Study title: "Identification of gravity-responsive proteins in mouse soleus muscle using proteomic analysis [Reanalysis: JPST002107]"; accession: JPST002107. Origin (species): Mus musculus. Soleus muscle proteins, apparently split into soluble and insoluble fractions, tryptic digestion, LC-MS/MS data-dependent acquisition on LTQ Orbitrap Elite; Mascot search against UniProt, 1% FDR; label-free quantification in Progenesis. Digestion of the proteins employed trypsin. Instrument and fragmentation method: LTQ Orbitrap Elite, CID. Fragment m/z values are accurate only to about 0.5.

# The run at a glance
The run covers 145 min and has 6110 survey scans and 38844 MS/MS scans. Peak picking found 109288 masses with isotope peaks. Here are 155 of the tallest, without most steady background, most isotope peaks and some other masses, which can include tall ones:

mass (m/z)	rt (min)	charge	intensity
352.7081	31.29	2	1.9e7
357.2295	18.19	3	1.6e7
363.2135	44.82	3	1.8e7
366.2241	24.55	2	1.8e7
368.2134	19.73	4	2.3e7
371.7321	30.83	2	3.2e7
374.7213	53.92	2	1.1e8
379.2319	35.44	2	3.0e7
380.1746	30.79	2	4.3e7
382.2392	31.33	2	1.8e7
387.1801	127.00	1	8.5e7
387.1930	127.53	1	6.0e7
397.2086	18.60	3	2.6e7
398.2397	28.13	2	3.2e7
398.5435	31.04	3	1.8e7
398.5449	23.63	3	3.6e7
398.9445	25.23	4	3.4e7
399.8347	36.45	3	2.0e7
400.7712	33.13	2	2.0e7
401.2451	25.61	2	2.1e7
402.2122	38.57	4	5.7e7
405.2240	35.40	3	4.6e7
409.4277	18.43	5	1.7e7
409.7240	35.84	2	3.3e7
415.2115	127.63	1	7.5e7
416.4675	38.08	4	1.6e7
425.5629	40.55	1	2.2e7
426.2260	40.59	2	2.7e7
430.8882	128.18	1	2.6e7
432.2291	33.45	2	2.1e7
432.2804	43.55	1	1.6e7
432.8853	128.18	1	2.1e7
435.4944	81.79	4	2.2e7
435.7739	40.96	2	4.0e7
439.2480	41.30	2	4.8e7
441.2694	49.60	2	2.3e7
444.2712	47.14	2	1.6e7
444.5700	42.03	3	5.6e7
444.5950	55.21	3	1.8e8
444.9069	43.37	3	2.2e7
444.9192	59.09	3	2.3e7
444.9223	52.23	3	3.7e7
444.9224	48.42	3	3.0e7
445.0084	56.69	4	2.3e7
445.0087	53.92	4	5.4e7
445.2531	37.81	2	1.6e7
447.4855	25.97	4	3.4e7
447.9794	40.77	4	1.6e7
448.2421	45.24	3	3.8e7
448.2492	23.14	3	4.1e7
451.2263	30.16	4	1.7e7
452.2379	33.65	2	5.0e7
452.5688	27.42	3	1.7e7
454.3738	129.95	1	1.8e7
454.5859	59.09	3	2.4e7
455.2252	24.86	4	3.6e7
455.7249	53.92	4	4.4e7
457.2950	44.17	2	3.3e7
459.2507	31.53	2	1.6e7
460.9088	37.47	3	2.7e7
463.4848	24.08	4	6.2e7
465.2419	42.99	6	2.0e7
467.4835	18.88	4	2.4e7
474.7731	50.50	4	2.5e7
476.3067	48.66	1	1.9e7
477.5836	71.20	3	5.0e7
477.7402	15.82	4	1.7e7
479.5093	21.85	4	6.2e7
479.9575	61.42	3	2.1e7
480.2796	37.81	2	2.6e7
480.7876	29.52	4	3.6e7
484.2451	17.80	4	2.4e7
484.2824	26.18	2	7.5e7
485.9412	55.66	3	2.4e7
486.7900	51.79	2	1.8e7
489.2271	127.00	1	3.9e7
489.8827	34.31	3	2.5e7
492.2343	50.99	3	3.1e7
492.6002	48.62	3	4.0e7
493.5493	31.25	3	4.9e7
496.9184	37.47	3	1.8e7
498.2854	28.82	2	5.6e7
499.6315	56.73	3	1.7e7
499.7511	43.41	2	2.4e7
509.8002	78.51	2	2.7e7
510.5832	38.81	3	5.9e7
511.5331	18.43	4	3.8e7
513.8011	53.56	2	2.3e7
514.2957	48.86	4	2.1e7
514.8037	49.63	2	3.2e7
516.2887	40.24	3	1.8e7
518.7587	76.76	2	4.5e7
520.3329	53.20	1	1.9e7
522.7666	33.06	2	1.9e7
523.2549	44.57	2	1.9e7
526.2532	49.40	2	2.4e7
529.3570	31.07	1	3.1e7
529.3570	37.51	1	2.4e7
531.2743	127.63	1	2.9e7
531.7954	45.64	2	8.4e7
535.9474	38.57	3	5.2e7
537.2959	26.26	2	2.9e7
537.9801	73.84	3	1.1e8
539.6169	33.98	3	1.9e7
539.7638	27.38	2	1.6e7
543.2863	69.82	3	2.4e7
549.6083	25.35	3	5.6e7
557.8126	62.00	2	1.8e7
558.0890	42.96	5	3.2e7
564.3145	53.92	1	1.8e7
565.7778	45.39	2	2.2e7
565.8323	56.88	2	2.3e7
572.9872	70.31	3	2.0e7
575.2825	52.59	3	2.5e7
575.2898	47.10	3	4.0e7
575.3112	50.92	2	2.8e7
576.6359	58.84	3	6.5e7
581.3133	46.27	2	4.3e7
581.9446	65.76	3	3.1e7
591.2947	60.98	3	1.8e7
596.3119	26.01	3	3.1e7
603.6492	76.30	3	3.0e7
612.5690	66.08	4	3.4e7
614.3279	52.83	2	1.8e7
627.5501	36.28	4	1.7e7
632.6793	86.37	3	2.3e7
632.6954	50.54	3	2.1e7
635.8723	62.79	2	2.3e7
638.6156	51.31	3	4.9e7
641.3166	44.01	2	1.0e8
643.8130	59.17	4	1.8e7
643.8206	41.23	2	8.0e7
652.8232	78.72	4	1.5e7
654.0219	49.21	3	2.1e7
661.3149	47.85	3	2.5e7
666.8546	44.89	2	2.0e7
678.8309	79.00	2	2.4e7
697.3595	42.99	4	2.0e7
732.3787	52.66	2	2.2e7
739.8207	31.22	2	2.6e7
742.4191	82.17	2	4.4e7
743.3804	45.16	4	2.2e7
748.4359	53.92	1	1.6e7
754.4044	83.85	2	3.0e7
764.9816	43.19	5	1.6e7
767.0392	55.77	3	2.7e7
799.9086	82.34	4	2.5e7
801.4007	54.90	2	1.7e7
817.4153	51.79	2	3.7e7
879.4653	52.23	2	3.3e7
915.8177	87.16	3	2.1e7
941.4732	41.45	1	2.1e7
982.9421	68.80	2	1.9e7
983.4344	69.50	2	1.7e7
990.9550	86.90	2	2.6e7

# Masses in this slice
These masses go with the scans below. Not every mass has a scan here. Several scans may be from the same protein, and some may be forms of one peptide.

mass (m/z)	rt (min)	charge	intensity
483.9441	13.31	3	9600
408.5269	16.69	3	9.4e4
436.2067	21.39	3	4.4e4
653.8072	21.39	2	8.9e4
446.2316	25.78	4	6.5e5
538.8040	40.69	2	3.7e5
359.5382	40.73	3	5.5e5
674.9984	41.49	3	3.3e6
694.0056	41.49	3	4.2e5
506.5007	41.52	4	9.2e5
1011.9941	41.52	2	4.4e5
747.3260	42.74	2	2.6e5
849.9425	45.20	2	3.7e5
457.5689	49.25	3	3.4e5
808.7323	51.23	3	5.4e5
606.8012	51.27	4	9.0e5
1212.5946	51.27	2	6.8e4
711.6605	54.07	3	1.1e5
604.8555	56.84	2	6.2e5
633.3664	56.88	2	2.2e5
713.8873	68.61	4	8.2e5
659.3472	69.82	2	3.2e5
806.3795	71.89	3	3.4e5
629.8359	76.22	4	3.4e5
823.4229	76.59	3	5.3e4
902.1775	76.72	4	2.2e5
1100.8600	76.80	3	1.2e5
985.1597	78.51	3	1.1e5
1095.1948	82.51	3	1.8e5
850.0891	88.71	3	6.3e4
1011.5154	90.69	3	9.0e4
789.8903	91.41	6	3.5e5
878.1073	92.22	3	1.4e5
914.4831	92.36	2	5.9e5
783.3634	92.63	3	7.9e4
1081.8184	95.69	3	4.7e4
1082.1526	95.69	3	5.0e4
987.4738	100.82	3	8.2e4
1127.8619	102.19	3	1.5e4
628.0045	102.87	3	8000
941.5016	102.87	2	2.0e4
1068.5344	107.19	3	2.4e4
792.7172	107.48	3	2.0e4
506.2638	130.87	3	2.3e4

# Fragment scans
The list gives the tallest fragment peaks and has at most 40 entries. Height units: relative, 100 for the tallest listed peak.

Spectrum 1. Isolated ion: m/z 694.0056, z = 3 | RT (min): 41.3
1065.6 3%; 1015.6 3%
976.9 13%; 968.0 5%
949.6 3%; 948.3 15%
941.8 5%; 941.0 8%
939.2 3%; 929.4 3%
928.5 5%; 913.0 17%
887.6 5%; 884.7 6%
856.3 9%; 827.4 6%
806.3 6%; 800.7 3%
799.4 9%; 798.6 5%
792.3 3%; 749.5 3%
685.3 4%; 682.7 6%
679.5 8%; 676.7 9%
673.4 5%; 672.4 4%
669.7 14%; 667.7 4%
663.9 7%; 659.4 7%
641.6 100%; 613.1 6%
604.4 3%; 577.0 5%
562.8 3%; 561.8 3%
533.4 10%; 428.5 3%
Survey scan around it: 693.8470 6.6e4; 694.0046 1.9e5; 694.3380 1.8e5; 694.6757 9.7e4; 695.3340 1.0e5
Ranking: no reliable match

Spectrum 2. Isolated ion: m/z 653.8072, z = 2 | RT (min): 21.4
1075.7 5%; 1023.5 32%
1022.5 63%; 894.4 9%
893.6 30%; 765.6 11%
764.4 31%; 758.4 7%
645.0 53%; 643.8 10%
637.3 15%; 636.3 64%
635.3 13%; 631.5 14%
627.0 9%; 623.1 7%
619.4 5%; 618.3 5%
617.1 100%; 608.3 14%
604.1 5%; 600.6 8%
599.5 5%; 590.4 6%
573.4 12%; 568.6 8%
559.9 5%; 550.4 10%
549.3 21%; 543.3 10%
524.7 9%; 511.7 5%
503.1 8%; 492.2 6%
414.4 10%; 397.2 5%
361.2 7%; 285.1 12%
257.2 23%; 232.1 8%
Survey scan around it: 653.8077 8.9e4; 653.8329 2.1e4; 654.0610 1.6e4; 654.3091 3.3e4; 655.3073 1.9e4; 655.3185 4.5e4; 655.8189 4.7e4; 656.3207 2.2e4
Ranking: {"[Carbamidomethyl]-NIEEKSGMEGR": "85%"}
Marked peaks: 232.1: y_2, 361.2: y_3, 492.2: y_4, 549.3: y_5, 636.3: y_6, 764.4: y_7, 893.6: y_8, 1022.5: y_9, 511.7: y_9^2+, 568.6: y_10^2+, 285.1: b_2, 414.4: b_3, 543.3: b_4, 758.4: b_6, 397.2: b_3-NH3, 257.2: a_2, 645.0: precursor-H2O^2+, 550.4: y_5 iso1, 637.3: y_6 iso1, 765.6: y_7 iso1, 894.4: y_8 iso1, 1023.5: y_9 iso1

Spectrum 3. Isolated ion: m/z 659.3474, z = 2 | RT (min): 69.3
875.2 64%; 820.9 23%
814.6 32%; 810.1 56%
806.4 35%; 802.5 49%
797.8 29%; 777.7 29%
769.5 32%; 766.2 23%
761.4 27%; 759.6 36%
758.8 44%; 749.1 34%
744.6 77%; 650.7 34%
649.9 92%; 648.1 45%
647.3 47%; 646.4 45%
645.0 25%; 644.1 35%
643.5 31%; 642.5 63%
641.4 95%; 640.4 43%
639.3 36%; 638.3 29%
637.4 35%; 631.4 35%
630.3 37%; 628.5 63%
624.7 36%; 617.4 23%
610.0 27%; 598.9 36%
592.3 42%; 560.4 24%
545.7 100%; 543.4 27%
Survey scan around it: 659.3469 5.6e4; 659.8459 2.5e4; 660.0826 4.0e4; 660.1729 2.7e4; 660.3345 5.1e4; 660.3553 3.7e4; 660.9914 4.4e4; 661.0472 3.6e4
Ranking: {"[Carbamidomethyl]-LADMALALESAR": "20%", "LADM[Carbamidomethyl]ALALESAR": "10%", "LAD[Carbamidomethyl]MALALESAR": "5%"}
Marked peaks under the best match: 646.4: y_6

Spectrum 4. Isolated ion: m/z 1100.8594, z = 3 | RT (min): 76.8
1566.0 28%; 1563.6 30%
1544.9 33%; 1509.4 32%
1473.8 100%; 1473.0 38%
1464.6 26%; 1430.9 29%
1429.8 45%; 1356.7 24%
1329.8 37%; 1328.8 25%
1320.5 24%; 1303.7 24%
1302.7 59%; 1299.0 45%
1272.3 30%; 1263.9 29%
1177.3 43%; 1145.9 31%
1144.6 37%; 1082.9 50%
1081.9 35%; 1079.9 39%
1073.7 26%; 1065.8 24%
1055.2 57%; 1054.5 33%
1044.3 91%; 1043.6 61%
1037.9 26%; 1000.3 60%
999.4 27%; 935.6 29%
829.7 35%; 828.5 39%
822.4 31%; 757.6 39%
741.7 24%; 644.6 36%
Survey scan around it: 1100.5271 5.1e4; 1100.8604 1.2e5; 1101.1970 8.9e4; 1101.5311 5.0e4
Ranking: {"AVLASM[Oxidation]DNENMHTPDIGGQGTTSQAIQDIIR selected as M+1": "55%", "AVLASM[Oxidation]DN[Deamidated]ENMHTPDIGGQGTTSQAIQDIIR": "20%", "AVLASM[Oxidation]DNEN[Deamidated]MHTPDIGGQGTTSQAIQDIIR": "10%"}
Marked peaks under the best match: 644.6: y_5, 757.6: y_6, 828.5: y_7, 1043.6: y_9, 1144.6: y_10, 1302.7: y_12, 1544.9: y_15, 1054.5: y_20^2+, 1177.3: y_22^2+, 1299.0: y_24^2+, 1429.8: y_26^2+, 1473.0: y_27^2+, 1329.8: b_12, 999.4: b_19^2+, 1272.3: b_25^2+, 1328.8: b_26^2+, 1563.6: b_30^2+, 935.6: b_18^2+ or y_18^2+, 1464.6: y_27-H2O^2+ or y_27-NH3^2+, 1303.7: y_12 iso1

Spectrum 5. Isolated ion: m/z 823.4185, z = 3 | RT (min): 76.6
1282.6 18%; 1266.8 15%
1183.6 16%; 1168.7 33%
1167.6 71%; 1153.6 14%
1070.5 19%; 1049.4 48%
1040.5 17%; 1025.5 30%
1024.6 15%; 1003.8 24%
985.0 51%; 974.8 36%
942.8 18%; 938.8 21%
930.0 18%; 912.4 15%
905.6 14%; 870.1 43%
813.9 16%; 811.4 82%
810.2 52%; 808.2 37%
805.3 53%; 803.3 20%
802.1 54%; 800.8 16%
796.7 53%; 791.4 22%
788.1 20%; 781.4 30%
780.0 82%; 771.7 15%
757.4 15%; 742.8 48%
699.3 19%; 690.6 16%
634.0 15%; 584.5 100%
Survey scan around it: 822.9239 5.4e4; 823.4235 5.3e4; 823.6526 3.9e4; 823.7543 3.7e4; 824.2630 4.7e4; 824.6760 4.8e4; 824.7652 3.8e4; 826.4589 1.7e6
Ranking: {"ELKETEGWDIVPEN[Deamidated]KYFLTR": "65%"}
Marked peaks: 699.3: y_5, 870.1: y_14^2+, 985.0: y_16^2+, 1049.4: y_17^2+, 742.8: y_18^3+, 1070.5: b_9-H2O, 1183.6: b_10-H2O, 1282.6: b_11-H2O, 1040.5: b_17^2+ or y_17-H2O^2+

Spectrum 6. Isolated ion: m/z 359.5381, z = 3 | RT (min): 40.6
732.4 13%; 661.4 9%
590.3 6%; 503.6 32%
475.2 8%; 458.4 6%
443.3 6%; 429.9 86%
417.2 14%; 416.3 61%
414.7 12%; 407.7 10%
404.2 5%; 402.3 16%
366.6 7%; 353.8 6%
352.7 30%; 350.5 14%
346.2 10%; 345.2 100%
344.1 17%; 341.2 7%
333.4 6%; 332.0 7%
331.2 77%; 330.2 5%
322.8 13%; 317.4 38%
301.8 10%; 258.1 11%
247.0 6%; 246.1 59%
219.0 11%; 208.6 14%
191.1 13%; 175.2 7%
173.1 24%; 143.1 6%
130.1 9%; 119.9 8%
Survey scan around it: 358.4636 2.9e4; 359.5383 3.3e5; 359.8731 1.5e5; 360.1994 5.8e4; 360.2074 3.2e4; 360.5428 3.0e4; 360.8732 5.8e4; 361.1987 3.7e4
Ranking: {"RMKSGTAAVR": "99%"}
Marked peaks: 175.2: y_1, 345.2: y_3, 173.1: y_3^2+, 732.4: b_7, 366.6: b_7^2+, 402.3: b_8^2+, 208.6: b_3^2+ or y_4^2+, 301.8: b_9^3+ or y_9-H2O^3+, 331.2: y_7^2+ or b_6^2+, 416.3: y_4 or b_3, 661.4: y_7 or b_6

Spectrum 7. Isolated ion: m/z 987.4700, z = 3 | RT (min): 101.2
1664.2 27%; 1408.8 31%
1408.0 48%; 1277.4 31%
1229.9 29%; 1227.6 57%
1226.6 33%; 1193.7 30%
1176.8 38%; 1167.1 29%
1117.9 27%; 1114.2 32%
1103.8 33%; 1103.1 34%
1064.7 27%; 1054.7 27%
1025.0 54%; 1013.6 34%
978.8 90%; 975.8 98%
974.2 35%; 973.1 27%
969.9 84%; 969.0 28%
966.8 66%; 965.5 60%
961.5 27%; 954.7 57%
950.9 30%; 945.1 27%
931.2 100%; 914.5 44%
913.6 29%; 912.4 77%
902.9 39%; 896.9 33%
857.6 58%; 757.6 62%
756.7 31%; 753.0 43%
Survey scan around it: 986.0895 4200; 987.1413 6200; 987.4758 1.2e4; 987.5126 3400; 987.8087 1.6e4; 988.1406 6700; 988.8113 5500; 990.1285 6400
Ranking: {"DPTN[Deamidated]IKWGEAGAEYVVESTGVFTTMEK": "65%"}
Marked peaks: 912.4: y_8, 1013.6: y_9, 931.2: b_17^2+, 1103.1: b_21^2+, 1176.8: b_22^2+, 1227.6: b_23^2+, 1277.4: b_24^2+, 1408.0: b_26^2+, 1025.0: b_19^2+ or y_19^2+

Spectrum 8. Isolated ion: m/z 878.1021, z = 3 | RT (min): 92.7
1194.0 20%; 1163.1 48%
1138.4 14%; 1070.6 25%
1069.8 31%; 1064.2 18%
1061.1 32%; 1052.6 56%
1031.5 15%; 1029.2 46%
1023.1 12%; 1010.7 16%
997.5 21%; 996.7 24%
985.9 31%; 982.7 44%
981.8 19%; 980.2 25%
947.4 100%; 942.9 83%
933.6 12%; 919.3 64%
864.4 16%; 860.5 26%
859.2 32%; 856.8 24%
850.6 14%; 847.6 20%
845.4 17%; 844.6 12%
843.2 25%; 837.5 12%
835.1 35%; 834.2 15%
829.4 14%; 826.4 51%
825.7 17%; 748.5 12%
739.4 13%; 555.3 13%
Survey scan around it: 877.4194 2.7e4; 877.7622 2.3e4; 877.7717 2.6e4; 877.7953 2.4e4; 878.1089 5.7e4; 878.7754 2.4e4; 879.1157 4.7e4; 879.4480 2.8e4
Ranking: {"FC[Carbamidomethyl]GFQVLEPQ[Deamidated]LVYSIGHTPPDAR": "75%"}
Marked peaks: 555.3: y_5, 850.6: y_8, 826.4: y_15^2+, 947.4: y_17^2+, 1061.1: y_19^2+, 1163.1: y_21^2+, 829.4: y_22^3+, 739.4: b_6, 1194.0: b_21^2+, 980.2: b_17-H2O^2+

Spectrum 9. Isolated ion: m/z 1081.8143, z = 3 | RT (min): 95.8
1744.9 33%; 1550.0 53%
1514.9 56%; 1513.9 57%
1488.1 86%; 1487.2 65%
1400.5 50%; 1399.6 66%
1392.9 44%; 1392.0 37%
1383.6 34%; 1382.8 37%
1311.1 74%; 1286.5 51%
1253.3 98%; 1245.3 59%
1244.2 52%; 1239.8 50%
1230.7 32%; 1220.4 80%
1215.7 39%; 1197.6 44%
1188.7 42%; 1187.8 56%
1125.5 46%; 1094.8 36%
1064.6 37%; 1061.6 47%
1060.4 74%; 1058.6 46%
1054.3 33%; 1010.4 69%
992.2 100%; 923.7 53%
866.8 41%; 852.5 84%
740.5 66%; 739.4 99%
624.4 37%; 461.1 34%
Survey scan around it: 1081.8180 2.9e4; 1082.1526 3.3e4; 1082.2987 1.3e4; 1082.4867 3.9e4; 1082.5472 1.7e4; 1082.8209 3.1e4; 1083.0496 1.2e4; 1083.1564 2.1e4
Ranking: {"C[Carbamidomethyl]HQYDGLVELATIC[Carbamidomethyl]ALC[Carbamidomethyl]NDSALDYNEAK": "90%"}
Marked peaks: 461.1: y_4, 624.4: y_5, 739.4: y_6, 852.5: y_7, 1010.4: y_9, 1125.5: y_10, 1239.8: y_11, 1399.6: y_12, 1215.7: b_10, 1286.5: b_11, 866.8: b_15^2+, 1060.4: b_18^2+, 1253.3: b_22^2+, 1392.0: b_24^2+, 1513.9: b_26^2+, 1197.6: b_10-H2O, 1400.5: y_12 iso1

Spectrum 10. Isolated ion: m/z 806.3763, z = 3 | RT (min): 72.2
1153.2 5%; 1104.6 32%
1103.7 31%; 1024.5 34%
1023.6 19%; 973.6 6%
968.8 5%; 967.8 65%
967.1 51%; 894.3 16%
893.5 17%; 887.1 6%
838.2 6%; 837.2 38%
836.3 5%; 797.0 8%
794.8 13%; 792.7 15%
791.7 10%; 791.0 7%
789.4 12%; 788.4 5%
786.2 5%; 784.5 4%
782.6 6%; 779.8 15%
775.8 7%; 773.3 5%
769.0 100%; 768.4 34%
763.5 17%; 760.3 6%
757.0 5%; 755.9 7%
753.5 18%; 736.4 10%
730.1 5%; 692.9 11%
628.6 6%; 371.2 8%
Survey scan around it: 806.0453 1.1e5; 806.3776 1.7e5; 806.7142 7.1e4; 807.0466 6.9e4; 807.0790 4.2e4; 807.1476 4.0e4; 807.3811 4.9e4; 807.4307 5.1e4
Ranking: {"LPC[Carbamidomethyl]IFIC[Carbamidomethyl]ENNRYGMGTSVER selected as M+1": "75%", "LPC[Carbamidomethyl]IFIC[Carbamidomethyl]ENN[Deamidated]RYGMGTSVER": "10%"}
Marked peaks under the best match: 836.3: y_8, 837.2: y_14^2+, 893.5: y_15^2+, 967.1: y_16^2+, 1023.6: y_17^2+, 1103.7: y_18^2+, 736.4: y_18^3+, 768.4: y_19^3+, 371.2: b_3, 791.0: b_12^2+

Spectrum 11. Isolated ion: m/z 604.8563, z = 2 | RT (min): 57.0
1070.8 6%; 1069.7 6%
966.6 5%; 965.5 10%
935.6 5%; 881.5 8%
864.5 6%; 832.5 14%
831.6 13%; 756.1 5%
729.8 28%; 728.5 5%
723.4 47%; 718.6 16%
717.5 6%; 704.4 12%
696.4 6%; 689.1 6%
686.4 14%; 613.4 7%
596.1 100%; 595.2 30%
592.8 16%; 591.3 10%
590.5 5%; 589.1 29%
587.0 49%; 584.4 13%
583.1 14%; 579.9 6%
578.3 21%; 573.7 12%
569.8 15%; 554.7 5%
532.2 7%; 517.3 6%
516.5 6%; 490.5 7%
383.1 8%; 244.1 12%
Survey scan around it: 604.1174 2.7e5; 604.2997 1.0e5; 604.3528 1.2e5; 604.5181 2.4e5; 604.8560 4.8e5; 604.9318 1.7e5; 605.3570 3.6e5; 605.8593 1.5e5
Ranking: {"AGTFKLVFTPK": "99%"}
Marked peaks: 244.1: y_2, 591.3: y_5, 704.4: y_6, 832.5: y_7, 490.5: y_8^2+, 717.5: b_7, 864.5: b_8, 965.5: b_9, 686.4: y_6-H2O, 596.1: precursor-H2O^2+, 966.6: b_9 iso1

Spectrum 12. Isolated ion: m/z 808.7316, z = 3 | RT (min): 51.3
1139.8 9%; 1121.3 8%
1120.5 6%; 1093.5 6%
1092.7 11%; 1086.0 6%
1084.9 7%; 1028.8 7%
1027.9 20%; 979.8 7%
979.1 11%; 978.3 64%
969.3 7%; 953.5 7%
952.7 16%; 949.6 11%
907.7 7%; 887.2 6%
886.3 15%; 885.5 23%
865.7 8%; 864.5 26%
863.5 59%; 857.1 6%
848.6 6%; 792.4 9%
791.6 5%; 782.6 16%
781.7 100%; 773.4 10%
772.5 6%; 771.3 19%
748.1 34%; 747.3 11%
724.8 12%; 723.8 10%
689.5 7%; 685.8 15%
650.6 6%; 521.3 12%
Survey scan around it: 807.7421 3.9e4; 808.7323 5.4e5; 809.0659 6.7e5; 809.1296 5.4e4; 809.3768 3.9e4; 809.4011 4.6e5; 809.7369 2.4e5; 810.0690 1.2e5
Ranking: {"LAADVGKGSSQREFN[Deamidated]GLGDC[Carbamidomethyl]LTK": "90%"}
Marked peaks: 521.3: y_4, 863.5: y_8, 978.3: y_9, 857.1: y_15^2+, 885.5: y_16^2+, 949.6: y_17^2+, 1027.9: y_19^2+, 1084.9: y_20^2+, 1120.5: y_21^2+, 650.6: b_13^2+, 781.7: b_15^2+, 952.7: b_19^2+, 1139.8: b_22^2+, 723.8: b_14^2+ or y_20^3+, 771.3: y_22^3+ or a_9, 864.5: y_8 iso1

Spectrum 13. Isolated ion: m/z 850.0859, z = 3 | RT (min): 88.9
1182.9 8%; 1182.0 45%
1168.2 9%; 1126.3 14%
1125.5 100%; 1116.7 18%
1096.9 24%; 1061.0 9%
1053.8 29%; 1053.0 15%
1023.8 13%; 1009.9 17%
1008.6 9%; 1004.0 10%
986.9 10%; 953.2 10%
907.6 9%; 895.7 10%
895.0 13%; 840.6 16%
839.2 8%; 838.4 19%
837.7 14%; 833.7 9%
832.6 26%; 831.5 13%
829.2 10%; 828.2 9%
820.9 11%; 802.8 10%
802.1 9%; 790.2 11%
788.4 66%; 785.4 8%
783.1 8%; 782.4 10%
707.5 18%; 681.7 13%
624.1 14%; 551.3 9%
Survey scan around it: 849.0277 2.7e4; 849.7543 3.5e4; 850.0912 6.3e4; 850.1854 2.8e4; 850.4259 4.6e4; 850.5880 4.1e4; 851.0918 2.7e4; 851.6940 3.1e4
Ranking: {"GQLGSSN[Deamidated]DWQLDPTELASKFTPR": "50%", "GQLGSSNDWQLDPTELASKFTPR selected as M+1": "15%", "GQLGSSNDWQ[Deamidated]LDPTELASKFTPR": "15%"}
Marked peaks under the best match: 624.1: y_11^2+, 681.7: y_12^2+, 802.1: y_14^2+, 895.0: y_15^2+, 1009.9: y_17^2+, 1053.8: y_18^2+, 1096.9: y_19^2+, 1125.5: y_20^2+, 1182.0: y_21^2+, 907.6: b_17^2+, 788.4: y_21^3+ or y_7-H2O

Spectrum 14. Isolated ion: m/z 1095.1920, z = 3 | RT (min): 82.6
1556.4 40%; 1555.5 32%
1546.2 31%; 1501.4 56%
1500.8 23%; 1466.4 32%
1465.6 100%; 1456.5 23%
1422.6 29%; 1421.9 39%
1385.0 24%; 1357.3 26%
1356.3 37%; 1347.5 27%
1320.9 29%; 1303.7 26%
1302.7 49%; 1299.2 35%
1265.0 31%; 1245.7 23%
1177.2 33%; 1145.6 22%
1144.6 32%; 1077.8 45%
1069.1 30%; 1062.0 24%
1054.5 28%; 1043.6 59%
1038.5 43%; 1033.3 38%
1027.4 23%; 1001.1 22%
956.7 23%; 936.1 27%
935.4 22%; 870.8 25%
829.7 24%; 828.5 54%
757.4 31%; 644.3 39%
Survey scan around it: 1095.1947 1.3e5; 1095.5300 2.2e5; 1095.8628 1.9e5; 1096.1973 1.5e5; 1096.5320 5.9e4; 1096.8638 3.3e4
Ranking: {"AVLASMDNENMHTPDIGGQGTTSQAIQDIIR": "99%"}
Marked peaks: 644.3: y_5, 757.4: y_6, 828.5: y_7, 956.7: y_8, 1043.6: y_9, 1144.6: y_10, 1245.7: y_11, 1302.7: y_12, 935.4: y_18^2+, 1054.5: y_20^2+, 1177.2: y_22^2+, 1356.3: y_25^2+, 1421.9: y_26^2+, 1465.6: y_27^2+, 1500.8: y_28^2+, 1001.1: y_28^3+, 1038.5: y_29^3+, 870.8: b_16^2+, 1320.9: b_26^2+, 1385.0: b_27^2+, 1555.5: b_30^2+, 1027.4: b_10-H2O, 1546.2: b_30-H2O^2+, 1145.6: y_10 iso1, 1303.7: y_12 iso1

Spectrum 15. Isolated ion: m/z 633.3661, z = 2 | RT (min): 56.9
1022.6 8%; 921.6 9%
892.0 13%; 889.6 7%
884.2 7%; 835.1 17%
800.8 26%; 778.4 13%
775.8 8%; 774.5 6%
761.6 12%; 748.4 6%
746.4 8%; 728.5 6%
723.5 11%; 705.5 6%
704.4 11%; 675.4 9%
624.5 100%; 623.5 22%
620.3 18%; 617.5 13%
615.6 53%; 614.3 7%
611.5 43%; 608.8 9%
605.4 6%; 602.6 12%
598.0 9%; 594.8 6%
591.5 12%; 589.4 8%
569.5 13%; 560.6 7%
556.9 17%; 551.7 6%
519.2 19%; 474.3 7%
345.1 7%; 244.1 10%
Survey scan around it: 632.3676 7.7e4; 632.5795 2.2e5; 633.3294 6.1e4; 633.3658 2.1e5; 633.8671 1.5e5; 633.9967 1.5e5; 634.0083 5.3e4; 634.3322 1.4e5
Relative to scan 11, this peptide measures about 57.02 Da heavier. Shared peaks include that scan's y_2, y_5 and y_6. Shifted by that mass, divided by the ion's charge: scan 11's b_7 to 774.5, b_8 to 921.6, b_9 to 1022.6, y_7 to 889.6, y_8^2+ to 519.2.
Ranking: {"AGTFK[Carbamidomethyl]LVFTPK": "75%"}
Marked peaks: 244.1: y_2, 345.1: y_3, 591.5: y_5, 704.4: y_6, 889.6: y_7, 519.2: y_8^2+, 569.5: y_9^2+, 598.0: y_10^2+, 675.4: b_6, 774.5: b_7, 921.6: b_8, 1022.6: b_9, 474.3: y_4-H2O, 746.4: a_7, 624.5: precursor-H2O^2+, 705.5: y_6 iso1

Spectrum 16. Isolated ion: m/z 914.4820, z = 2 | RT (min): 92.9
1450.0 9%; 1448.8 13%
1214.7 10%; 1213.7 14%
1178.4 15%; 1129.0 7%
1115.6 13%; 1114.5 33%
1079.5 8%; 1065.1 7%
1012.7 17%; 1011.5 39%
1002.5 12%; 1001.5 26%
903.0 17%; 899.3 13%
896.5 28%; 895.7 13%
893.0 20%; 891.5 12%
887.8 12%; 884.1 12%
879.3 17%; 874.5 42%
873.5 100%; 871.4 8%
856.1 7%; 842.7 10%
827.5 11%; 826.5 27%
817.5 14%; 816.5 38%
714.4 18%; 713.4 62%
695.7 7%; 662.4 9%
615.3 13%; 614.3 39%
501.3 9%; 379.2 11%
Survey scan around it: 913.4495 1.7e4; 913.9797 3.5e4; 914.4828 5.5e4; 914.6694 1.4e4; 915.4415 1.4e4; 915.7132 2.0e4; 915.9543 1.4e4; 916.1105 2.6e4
Ranking: {"[Carbamyl]-TTQQIVLQGPGPWGFR": "90%"}
Marked peaks: 379.2: y_3, 662.4: y_5, 816.5: y_7, 873.5: y_8, 1001.5: y_9, 501.3: y_9^2+, 1114.5: y_10, 1213.7: y_11, 842.7: y_15^2+, 615.3: b_5, 714.4: b_6, 827.5: b_7, 817.5: y_7 iso1, 874.5: y_8 iso1, 1002.5: y_9 iso1, 1115.6: y_10 iso1, 1214.7: y_11 iso1

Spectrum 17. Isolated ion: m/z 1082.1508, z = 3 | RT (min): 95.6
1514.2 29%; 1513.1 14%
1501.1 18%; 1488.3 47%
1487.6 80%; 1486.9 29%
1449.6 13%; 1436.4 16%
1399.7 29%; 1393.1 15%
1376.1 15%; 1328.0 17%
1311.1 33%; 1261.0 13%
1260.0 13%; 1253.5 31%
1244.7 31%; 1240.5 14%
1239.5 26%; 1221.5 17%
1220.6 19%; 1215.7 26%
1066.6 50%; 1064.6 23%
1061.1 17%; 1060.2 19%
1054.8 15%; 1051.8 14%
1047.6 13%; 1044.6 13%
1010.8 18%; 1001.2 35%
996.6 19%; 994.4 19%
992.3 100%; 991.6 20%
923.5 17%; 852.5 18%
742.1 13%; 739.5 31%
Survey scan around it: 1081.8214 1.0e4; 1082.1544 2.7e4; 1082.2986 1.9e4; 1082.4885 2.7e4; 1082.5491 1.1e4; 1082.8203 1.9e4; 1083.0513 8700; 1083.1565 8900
Ranking: {"C[Carbamidomethyl]HQYDGLVELATIC[Carbamidomethyl]ALC[Carbamidomethyl]NDSALDYNEAK selected as M+1": "75%", "C[Carbamidomethyl]HQ[Deamidated]YDGLVELATIC[Carbamidomethyl]ALC[Carbamidomethyl]NDSALDYNEAK": "10%"}
Marked peaks under the best match: 739.5: y_6, 852.5: y_7, 1010.8: y_9, 1239.5: y_11, 1399.7: y_12, 1215.7: b_10, 1501.1: b_13, 1060.2: b_18^2+, 1253.5: b_22^2+, 1311.1: b_23^2+, 1449.6: b_25^2+, 1240.5: y_11 iso1

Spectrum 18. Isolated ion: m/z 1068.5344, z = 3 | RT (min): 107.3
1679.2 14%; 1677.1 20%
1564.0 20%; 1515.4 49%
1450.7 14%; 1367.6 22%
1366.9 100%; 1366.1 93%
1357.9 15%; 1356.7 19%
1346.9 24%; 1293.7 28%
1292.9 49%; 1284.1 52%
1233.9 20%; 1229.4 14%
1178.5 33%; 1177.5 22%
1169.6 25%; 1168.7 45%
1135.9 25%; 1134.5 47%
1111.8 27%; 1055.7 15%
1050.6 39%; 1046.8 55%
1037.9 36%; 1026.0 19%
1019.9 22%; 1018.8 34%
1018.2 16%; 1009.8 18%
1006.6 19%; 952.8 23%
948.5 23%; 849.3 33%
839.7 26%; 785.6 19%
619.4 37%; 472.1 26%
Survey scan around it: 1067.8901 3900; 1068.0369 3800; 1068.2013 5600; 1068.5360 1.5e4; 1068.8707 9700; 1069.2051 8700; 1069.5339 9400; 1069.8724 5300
Ranking: {"LAASEAATAISHQAIQILGGMGYVTEM[Oxidation]PAER selected as M+1": "90%"}
Marked peaks: 619.4: y_5, 849.3: y_7, 948.5: y_8, 1111.8: y_9, 1168.7: y_10, 1356.7: y_12, 1564.0: b_16, 1677.1: b_17, 952.8: b_20^2+, 1018.2: b_21^2+, 1046.8: b_22^2+, 1177.5: b_24^2+, 1292.9: b_26^2+, 472.1: y_4 or b_5, 1366.1: y_26^2+ or b_27^2+, 1169.6: y_10 iso1, 1357.9: y_12 iso1

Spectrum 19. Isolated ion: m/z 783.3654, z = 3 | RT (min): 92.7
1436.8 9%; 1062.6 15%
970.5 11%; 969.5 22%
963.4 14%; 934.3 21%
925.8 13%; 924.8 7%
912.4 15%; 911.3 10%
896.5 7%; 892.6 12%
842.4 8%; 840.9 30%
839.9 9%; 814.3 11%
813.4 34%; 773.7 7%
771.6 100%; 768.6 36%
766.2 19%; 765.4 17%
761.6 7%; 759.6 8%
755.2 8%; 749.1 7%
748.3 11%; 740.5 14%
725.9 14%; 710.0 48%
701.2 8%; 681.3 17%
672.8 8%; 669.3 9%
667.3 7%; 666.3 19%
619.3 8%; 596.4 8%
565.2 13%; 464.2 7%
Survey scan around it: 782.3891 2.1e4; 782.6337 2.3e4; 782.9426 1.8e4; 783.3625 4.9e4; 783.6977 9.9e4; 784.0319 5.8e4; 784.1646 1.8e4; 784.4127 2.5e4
Ranking: {"WGEAGAEYVVESTGVFTTME[Carbamidomethyl]K": "35%", "WGEAGAEYVVESTGVFTTM[Carbamidomethyl]EK": "30%", "WGEAGAEYVVESTGVFTTMEK[Carbamidomethyl]": "10%"}
Marked peaks under the best match: 464.2: y_3, 565.2: y_4, 666.3: y_5, 813.4: y_6, 912.4: y_7, 969.5: y_8, 924.8: y_16^2+, 701.2: b_7, 963.4: b_9, 1062.6: b_10, 596.4: b_11^2+, 768.6: b_15^2+, 892.6: b_17^2+, 681.3: b_13-H2O^2+, 710.0: b_14-H2O^2+, 667.3: y_5 iso1, 814.3: y_6 iso1, 970.5: y_8 iso1

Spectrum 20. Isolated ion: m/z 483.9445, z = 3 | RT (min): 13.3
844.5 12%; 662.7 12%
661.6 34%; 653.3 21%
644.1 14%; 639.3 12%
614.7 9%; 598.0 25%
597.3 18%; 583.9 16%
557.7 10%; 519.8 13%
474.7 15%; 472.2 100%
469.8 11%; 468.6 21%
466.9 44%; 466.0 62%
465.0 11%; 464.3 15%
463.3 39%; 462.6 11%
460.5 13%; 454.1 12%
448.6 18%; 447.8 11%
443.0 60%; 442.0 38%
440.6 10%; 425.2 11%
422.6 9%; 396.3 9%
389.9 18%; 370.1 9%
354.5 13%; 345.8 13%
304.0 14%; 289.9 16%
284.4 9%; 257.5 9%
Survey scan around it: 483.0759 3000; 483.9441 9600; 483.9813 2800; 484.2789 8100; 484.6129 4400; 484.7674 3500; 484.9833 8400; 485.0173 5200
Ranking: {"KKHLVTTQTEHK": "99%"}
Marked peaks: 844.5: y_7, 422.6: y_7^2+, 472.2: y_8^2+, 597.3: y_10^2+, 661.6: y_11^2+, 304.0: b_5^2+, 354.5: b_6^2+, 583.9: b_10^2+, 519.8: b_9^2+ or y_9-H2O^2+

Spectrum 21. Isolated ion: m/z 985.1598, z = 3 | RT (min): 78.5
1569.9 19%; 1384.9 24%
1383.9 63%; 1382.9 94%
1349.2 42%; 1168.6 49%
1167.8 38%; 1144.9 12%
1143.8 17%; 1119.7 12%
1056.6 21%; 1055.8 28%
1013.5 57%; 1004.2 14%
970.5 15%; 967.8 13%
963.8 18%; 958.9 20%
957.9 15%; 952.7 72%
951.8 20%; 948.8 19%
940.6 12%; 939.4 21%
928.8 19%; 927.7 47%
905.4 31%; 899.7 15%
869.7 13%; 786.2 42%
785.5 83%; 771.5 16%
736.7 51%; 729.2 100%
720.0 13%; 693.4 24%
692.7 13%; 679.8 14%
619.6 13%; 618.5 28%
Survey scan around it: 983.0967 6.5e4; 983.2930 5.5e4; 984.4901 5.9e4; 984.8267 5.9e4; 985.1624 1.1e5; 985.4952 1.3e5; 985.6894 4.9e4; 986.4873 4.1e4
Ranking: unidentified

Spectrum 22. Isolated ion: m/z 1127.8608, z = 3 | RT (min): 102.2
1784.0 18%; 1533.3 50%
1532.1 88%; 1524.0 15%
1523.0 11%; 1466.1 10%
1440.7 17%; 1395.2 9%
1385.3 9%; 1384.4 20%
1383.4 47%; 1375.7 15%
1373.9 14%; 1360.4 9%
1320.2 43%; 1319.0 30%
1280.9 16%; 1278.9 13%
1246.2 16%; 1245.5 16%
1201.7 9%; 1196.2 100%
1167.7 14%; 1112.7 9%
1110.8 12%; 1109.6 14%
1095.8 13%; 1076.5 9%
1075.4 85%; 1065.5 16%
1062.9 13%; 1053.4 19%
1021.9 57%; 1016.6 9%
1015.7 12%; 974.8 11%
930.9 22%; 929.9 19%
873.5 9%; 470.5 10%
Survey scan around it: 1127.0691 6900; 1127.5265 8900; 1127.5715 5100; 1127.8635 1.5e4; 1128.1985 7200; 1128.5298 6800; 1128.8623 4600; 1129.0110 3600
Ranking: {"ASC[Carbamidomethyl]PSLEFVGLM[Oxidation]TIGSFGHDLSQ[Deamidated]GPNPDFQR": "25%", "ASC[Carbamidomethyl]PSLEFVGLM[Oxidation]TIGSFGHDLSQGPNPDFQR selected as M+1": "20%", "ASC[Carbamidomethyl]PSLEFVGLMTIGSFGHDLSQGP[Oxidation]NPDFQ[Deamidated]R": "10%", "ASC[Carbamidomethyl]PSLEFVGLMTIGSFGHDLSQGPNP[Oxidation]DFQ[Deamidated]R": "5%"}
Marked peaks under the best match: 873.5: y_7, 930.9: y_17^2+, 1110.8: y_20^2+, 1167.7: y_21^2+, 1196.2: y_22^2+, 1245.5: y_23^2+, 1319.0: y_24^2+, 1383.4: y_25^2+, 1532.1: y_28^2+, 1021.9: y_28^3+, 1075.4: y_29^3+, 1360.4: b_26^2+, 1109.6: b_21-H2O^2+

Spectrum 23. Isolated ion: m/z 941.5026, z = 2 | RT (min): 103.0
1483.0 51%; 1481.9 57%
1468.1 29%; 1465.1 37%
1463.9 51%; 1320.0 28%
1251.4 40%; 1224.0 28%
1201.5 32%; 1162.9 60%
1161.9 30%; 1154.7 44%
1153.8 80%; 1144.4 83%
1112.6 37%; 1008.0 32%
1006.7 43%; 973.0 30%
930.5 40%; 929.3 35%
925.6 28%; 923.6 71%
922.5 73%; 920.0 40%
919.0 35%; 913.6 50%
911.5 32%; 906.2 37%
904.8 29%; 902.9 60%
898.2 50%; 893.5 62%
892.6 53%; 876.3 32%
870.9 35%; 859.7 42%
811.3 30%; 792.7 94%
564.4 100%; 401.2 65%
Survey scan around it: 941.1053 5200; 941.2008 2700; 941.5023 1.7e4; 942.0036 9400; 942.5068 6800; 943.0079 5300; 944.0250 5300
Ranking: {"STLINSLFLTDLYPER": "99%"}
Marked peaks: 401.2: y_3, 564.4: y_4, 792.7: y_6, 893.5: y_7, 1006.7: y_8, 1153.8: y_9, 1468.1: y_12, 898.2: y_15^2+, 1481.9: b_13, 1463.9: b_13-H2O, 1154.7: y_9 iso1, 1465.1: b_13-H2O iso1, 1483.0: b_13 iso1

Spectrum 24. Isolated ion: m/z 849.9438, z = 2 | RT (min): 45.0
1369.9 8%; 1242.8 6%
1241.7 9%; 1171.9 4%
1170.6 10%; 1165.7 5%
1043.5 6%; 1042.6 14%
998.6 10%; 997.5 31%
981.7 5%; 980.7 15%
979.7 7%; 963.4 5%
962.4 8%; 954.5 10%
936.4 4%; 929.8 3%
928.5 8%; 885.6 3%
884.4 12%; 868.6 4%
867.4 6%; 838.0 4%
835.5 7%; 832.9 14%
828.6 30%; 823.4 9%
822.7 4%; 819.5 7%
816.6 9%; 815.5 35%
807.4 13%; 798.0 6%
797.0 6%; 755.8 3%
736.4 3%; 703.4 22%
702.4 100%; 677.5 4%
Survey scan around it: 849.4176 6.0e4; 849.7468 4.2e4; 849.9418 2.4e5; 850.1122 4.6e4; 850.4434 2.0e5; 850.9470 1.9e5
Ranking: {"DGR[Deamidated]GAAQNIIPASTGAAK": "80%", "DGRGAAQ[Deamidated]NIIPASTGAAK": "5%"}
Marked peaks under the best match: 702.4: y_8, 815.5: y_9, 928.5: y_10, 1042.6: y_11, 1170.6: y_12, 1241.7: y_13, 884.4: b_9, 997.5: b_10, 1165.7: b_12, 867.4: b_9-NH3, 703.4: y_8 iso1, 816.6: y_9 iso1, 868.6: b_9-NH3 iso1, 885.6: b_9 iso1, 998.6: b_10 iso1, 1043.5: y_11 iso1, 1242.8: y_13 iso1

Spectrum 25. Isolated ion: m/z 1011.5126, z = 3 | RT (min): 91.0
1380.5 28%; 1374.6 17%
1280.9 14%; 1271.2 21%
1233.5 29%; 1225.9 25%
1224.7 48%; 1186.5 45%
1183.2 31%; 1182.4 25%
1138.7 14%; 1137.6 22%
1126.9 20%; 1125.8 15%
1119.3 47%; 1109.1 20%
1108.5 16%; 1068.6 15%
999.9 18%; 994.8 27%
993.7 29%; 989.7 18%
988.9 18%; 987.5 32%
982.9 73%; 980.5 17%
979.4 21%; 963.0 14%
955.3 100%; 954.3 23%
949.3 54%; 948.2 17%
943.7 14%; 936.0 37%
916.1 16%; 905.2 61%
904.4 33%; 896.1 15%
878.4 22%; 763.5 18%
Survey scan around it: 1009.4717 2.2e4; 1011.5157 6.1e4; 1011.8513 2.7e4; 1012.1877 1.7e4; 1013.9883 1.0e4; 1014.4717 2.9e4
Ranking: {"AVGPEITKTDLVPAFQNLMKDC[Carbamidomethyl]EAEVR selected as M+1": "60%", "AVGPEITKTDLVPAFQN[Deamidated]LMKDC[Carbamidomethyl]EAEVR": "15%", "AVGPEITKTDLVPAFQ[Deamidated]NLMKDC[Carbamidomethyl]EAEVR": "15%"}
Marked peaks under the best match: 763.5: y_6, 878.4: y_7, 1137.6: y_9, 904.4: y_15^2+, 954.3: y_16^2+, 987.5: y_26^3+, 1125.8: b_11, 1224.7: b_12, 948.2: b_18^2+, 1108.5: b_11-NH3, 1233.5: y_10-NH3 or y_21^2+, 1138.7: y_9 iso1

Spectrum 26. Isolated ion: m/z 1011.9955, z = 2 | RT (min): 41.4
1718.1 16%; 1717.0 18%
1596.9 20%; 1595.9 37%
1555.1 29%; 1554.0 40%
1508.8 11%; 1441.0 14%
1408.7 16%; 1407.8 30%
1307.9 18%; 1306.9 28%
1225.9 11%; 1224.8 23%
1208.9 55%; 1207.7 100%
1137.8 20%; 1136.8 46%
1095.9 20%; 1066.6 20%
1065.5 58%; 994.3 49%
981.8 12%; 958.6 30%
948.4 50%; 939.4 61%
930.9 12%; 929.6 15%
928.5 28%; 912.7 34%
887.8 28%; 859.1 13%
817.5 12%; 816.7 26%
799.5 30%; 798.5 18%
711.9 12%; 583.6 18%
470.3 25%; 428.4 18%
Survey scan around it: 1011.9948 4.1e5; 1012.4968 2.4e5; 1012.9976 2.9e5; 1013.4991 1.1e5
Ranking: {"KALDSTTVAAHESEIYC[Carbamidomethyl]K": "99%"}
Marked peaks: 470.3: y_3, 583.6: y_4, 928.5: y_7, 1065.5: y_8, 1136.8: y_9, 1207.7: y_10, 1306.9: y_11, 1407.8: y_12, 1508.8: y_13, 1595.9: y_14, 912.7: y_16^2+, 948.4: y_17^2+, 428.4: b_4, 816.7: b_8, 887.8: b_9, 958.6: b_10, 1095.9: b_11, 1224.8: b_12, 1441.0: b_14, 1554.0: b_15, 1717.0: b_16, 859.1: b_16^2+, 798.5: b_8-H2O or y_14^2+, 799.5: y_6 or b_8-NH3, 939.4: b_17^2+ or y_17-H2O^2+, 817.5: b_8 iso1, 929.6: y_7 iso1, 1066.6: y_8 iso1, 1137.8: y_9 iso1, 1208.9: y_10 iso1, 1225.9: b_12 iso1, 1307.9: y_11 iso1, 1408.7: y_12 iso1, 1555.1: b_15 iso1, 1596.9: y_14 iso1, 1718.1: b_16 iso1

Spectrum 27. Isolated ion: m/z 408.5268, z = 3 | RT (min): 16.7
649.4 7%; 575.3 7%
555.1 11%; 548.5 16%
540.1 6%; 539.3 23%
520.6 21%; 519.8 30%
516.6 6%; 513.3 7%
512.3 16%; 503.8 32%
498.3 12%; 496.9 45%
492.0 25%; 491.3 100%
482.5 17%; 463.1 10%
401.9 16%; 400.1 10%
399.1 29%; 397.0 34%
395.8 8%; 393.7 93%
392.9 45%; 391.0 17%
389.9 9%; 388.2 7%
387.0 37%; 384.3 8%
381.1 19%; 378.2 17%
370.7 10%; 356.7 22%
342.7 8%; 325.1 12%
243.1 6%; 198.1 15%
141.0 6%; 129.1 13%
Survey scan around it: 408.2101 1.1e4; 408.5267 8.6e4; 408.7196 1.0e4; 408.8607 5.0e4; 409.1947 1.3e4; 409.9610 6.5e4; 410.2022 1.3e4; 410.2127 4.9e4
Ranking: {"[Carbamidomethyl]-GKGGSMHMYAK": "35%", "GK[Carbamidomethyl]GGSMHMYAK": "15%", "GKGGSM[Carbamidomethyl]HMYAK": "15%"}
Marked peaks under the best match: 381.1: y_3, 512.3: y_4, 649.4: y_5, 325.1: y_5^2+, 391.0: y_6^2+, 463.1: y_8^2+, 491.3: y_9^2+, 555.1: y_10^2+, 370.7: y_10^3+, 243.1: b_2, 575.3: b_6, 356.7: b_7^2+, 503.8: b_9^2+, 539.3: b_10^2+, 129.1: y_1-H2O, 513.3: y_4 iso1

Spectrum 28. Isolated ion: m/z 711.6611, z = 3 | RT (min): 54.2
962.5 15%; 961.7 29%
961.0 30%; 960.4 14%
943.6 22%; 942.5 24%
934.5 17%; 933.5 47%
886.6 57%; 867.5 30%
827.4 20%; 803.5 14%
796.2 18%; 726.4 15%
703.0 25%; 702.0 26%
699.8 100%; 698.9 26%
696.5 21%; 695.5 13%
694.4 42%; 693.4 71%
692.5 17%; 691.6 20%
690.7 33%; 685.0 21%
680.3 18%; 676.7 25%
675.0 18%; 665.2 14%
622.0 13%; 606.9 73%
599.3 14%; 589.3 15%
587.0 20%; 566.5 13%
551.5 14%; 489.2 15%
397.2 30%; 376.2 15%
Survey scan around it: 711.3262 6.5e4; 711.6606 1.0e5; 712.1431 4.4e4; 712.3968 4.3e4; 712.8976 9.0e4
Ranking: {"VIDKYLADGGSADTC[Carbamidomethyl]DEFR selected as M+1": "90%"}
Marked peaks: 726.4: y_5, 827.4: y_6, 942.5: y_7, 665.2: y_12^2+, 960.4: y_17^2+, 803.5: b_7, 587.0: b_12-H2O^2+

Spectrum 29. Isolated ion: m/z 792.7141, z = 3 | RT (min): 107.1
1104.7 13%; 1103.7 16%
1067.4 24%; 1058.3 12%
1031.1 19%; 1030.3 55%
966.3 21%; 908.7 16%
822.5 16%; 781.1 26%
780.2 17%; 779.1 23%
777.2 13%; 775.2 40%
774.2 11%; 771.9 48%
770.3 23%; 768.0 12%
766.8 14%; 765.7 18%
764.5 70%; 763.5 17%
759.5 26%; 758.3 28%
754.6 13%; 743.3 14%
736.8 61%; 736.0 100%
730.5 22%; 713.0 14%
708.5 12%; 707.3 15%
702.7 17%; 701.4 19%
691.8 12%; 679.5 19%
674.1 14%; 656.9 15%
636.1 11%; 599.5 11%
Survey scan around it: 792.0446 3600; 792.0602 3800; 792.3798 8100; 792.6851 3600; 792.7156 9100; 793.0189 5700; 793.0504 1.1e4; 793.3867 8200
Ranking: unknown

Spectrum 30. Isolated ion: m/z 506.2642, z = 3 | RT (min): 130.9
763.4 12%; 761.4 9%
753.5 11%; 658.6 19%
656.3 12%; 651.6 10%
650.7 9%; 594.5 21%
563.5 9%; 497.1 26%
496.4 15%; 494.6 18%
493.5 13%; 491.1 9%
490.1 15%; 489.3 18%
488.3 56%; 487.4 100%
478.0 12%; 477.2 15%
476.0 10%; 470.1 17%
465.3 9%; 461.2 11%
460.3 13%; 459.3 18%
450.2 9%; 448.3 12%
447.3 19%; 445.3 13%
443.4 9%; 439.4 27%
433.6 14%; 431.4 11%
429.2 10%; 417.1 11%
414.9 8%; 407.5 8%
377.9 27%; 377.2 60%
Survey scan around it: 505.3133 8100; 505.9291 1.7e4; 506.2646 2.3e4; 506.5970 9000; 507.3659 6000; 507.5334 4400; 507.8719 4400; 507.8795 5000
Ranking: none found

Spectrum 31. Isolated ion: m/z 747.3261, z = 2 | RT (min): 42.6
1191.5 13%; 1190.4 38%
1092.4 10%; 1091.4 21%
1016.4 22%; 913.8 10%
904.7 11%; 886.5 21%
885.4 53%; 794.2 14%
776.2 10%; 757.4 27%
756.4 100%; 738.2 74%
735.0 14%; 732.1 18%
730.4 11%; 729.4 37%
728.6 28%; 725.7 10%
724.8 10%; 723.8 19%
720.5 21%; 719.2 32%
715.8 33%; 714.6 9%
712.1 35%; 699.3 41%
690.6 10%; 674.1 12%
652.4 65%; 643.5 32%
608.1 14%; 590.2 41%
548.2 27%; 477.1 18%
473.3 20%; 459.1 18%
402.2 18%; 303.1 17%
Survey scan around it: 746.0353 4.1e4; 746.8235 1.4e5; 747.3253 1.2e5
Ranking: {"[Carbamyl]-M[Oxidation]EGTMEGPEAVQR": "60%", "[Carbamyl]-MEGTM[Oxidation]EGPEAVQR": "20%"}
Marked peaks under the best match: 303.1: y_2, 402.2: y_3, 473.3: y_4, 699.3: y_6, 756.4: y_7, 885.4: y_8, 1016.4: y_9, 652.4: y_12^2+, 1092.4: b_10, 757.4: y_7 iso1, 886.5: y_8 iso1

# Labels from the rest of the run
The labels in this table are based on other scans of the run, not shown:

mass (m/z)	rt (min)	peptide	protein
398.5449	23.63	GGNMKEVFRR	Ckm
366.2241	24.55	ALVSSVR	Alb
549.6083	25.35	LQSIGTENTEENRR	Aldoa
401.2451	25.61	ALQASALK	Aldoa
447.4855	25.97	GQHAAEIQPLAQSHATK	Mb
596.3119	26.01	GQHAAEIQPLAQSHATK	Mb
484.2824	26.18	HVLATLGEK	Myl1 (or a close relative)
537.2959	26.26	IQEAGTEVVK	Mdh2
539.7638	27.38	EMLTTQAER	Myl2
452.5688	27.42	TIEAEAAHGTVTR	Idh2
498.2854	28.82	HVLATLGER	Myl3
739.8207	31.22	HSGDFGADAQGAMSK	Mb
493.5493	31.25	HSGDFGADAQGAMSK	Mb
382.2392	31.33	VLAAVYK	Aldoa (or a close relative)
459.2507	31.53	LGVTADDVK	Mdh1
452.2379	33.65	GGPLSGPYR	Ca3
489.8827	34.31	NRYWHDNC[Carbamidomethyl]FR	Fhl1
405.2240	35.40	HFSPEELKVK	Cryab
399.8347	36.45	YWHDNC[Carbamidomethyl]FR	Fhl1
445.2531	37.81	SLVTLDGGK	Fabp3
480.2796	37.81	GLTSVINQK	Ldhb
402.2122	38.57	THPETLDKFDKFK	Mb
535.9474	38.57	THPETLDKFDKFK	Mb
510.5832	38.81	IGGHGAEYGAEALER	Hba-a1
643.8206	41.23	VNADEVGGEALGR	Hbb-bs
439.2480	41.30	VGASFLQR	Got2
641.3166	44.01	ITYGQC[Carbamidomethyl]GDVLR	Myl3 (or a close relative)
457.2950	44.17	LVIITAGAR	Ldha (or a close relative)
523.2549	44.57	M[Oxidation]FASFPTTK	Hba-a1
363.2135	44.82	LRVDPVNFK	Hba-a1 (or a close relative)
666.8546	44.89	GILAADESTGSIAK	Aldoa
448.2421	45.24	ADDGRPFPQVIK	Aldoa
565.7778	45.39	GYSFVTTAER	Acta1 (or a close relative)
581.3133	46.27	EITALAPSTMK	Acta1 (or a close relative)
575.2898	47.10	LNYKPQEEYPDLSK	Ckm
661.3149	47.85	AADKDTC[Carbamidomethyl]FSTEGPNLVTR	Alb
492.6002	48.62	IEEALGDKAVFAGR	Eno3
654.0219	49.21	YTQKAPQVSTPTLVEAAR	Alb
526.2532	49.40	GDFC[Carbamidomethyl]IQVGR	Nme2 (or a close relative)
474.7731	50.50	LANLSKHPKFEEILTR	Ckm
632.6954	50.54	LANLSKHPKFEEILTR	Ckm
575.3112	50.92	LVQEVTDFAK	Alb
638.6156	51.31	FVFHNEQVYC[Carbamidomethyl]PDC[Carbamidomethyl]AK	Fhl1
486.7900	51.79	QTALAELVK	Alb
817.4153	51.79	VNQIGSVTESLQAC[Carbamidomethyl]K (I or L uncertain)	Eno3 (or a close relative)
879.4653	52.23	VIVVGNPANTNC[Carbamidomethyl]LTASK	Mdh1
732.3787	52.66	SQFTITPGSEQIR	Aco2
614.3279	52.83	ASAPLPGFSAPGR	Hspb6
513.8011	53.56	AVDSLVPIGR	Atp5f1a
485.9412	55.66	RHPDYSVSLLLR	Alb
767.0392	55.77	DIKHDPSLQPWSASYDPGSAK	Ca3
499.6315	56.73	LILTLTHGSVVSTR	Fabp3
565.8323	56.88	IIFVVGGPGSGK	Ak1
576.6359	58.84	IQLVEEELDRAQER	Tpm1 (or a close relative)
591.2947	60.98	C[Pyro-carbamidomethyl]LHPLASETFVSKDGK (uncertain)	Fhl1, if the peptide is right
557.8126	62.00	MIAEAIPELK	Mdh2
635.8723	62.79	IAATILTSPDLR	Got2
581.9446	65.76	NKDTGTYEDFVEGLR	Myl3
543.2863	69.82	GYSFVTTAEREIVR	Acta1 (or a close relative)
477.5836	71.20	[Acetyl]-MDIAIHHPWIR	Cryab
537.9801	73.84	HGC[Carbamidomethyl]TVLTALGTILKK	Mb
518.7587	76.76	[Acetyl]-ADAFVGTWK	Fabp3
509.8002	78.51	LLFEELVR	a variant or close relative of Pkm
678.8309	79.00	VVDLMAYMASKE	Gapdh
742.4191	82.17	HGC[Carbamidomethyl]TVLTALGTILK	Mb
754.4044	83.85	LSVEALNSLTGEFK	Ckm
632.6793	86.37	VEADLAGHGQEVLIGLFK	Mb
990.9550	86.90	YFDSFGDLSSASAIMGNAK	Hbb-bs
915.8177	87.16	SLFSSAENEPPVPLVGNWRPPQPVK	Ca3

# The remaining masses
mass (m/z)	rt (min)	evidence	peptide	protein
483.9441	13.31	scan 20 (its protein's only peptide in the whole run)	KKHLVTTQTEHK	Nfs1 (rests on one peptide)
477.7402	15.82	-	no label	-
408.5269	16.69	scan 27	[Carbamidomethyl]-GKGGSMHMYAK (only a guess)	Pdha1, if the peptide is right
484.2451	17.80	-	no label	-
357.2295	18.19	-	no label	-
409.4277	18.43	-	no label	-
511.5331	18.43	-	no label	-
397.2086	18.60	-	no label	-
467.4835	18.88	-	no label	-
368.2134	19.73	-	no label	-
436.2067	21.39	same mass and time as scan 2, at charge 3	[Carbamidomethyl]-NIEEKSGMEGR	Tnni2
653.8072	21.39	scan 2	[Carbamidomethyl]-NIEEKSGMEGR	Tnni2
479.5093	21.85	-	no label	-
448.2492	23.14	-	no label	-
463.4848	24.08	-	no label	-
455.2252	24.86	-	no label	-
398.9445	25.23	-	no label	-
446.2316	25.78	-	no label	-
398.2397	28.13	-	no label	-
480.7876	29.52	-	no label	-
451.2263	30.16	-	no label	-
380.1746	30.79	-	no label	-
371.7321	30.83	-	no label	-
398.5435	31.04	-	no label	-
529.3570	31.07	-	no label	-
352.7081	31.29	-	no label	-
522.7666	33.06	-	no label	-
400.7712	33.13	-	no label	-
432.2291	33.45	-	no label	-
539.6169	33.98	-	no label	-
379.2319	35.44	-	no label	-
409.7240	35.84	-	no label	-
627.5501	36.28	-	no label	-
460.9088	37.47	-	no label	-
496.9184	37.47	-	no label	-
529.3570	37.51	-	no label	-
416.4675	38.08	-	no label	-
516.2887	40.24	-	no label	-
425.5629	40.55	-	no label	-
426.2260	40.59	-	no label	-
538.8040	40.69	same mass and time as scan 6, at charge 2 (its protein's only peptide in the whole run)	RMKSGTAAVR	Phactr3 (rests on one peptide)
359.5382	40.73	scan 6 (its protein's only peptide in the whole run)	RMKSGTAAVR	Phactr3 (rests on one peptide)
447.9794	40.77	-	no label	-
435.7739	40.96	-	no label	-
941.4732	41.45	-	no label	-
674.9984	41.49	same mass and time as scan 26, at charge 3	KALDSTTVAAHESEIYC[Carbamidomethyl]K	Csrp3
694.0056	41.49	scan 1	no label	-
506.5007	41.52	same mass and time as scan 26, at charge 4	KALDSTTVAAHESEIYC[Carbamidomethyl]K	Csrp3
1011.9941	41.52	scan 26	KALDSTTVAAHESEIYC[Carbamidomethyl]K	Csrp3
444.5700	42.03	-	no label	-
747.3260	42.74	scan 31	[Carbamyl]-M[Oxidation]EGTMEGPEAVQR (uncertain)	Ankrd2, if the peptide is right
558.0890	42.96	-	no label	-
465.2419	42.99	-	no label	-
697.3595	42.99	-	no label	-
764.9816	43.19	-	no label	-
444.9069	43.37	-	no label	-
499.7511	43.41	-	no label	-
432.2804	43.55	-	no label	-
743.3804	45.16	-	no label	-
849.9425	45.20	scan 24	DGR[Deamidated]GAAQNIIPASTGAAK (site uncertain)	Gapdh
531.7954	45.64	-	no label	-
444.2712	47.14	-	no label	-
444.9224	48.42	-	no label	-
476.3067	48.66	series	likely a PEG-type polymer or detergent, in a series with steps of C2H4O	-
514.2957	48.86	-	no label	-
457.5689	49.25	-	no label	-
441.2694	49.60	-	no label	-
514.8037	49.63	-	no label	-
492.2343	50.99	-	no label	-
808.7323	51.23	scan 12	LAADVGKGSSQREFN[Deamidated]GLGDC[Carbamidomethyl]LTK	Slc25a4
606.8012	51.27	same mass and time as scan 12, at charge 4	LAADVGKGSSQREFN[Deamidated]GLGDC[Carbamidomethyl]LTK	Slc25a4
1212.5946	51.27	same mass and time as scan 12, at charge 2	LAADVGKGSSQREFN[Deamidated]GLGDC[Carbamidomethyl]LTK	Slc25a4
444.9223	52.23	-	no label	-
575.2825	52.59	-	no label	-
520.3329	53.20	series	likely a PEG-type polymer or detergent, in a series with steps of C2H4O	-
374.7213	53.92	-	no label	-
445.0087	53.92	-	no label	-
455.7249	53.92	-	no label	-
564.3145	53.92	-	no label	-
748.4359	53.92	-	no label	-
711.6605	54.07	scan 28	VIDKYLADGGSADTC[Carbamidomethyl]DEFR selected as M+1	Ankrd2
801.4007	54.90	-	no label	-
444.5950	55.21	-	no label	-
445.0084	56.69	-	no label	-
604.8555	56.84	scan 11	AGTFKLVFTPK	Idh2
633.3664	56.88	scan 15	AGTFK[Carbamidomethyl]LVFTPK (uncertain)	Idh2, if the peptide is right
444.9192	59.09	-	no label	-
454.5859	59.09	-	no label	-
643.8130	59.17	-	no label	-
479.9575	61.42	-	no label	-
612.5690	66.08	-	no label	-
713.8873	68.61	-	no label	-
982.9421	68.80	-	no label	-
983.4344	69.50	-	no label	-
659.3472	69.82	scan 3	[Carbamidomethyl]-LADMALALESAR (only a guess)	Acads, if the peptide is right
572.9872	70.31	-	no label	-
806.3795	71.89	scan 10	LPC[Carbamidomethyl]IFIC[Carbamidomethyl]ENNRYGMGTSVER selected as M+1 (modification uncertain)	Pdha1
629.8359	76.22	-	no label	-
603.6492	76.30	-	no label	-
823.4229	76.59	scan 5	ELKETEGWDIVPEN[Deamidated]KYFLTR (uncertain)	Dnpep, if the peptide is right
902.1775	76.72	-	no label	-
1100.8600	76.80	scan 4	AVLASM[Oxidation]DNENMHTPDIGGQGTTSQAIQDIIR selected as M+1 (modification uncertain)	Idh3g
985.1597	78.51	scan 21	no label	-
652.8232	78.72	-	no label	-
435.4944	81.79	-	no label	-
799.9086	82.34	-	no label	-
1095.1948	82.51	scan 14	AVLASMDNENMHTPDIGGQGTTSQAIQDIIR	Idh3g
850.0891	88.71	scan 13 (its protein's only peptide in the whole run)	GQLGSSN[Deamidated]DWQLDPTELASKFTPR (only a guess)	Kyat1, if the peptide is right (rests on one peptide)
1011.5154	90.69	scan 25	AVGPEITKTDLVPAFQNLMKDC[Carbamidomethyl]EAEVR selected as M+1 (modification uncertain)	Ppp2r1a
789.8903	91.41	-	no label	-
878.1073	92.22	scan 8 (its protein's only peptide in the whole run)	FC[Carbamidomethyl]GFQVLEPQ[Deamidated]LVYSIGHTPPDAR (uncertain)	Nqo1, if the peptide is right (rests on one peptide)
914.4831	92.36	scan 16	[Carbamyl]-TTQQIVLQGPGPWGFR	Pdlim1
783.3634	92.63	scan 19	WGEAGAEYVVESTGVFTTME[Carbamidomethyl]K (only a guess)	Gapdh, if the peptide is right
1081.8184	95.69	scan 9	C[Carbamidomethyl]HQYDGLVELATIC[Carbamidomethyl]ALC[Carbamidomethyl]NDSALDYNEAK	Atp2a2
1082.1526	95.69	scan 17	C[Carbamidomethyl]HQYDGLVELATIC[Carbamidomethyl]ALC[Carbamidomethyl]NDSALDYNEAK selected as M+1 (uncertain)	Atp2a2
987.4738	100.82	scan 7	DPTN[Deamidated]IKWGEAGAEYVVESTGVFTTMEK (uncertain)	Gapdh, if the peptide is right
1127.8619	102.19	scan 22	ASC[Carbamidomethyl]PSLEFVGLM[Oxidation]TIGSFGHDLSQ[Deamidated]GPNPDFQR (only a guess)	Plpbp, if the peptide is right
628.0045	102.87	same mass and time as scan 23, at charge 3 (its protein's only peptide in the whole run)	STLINSLFLTDLYPER	Septin2 (rests on one peptide)
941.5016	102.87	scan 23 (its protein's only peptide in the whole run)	STLINSLFLTDLYPER	Septin2 (rests on one peptide)
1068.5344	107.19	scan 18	LAASEAATAISHQAIQILGGMGYVTEM[Oxidation]PAER selected as M+1	Acads
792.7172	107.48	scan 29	no label	-
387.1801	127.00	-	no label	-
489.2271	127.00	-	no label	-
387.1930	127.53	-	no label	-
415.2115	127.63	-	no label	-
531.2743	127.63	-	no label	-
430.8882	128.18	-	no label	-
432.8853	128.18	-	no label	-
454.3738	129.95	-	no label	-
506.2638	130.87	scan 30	no label	-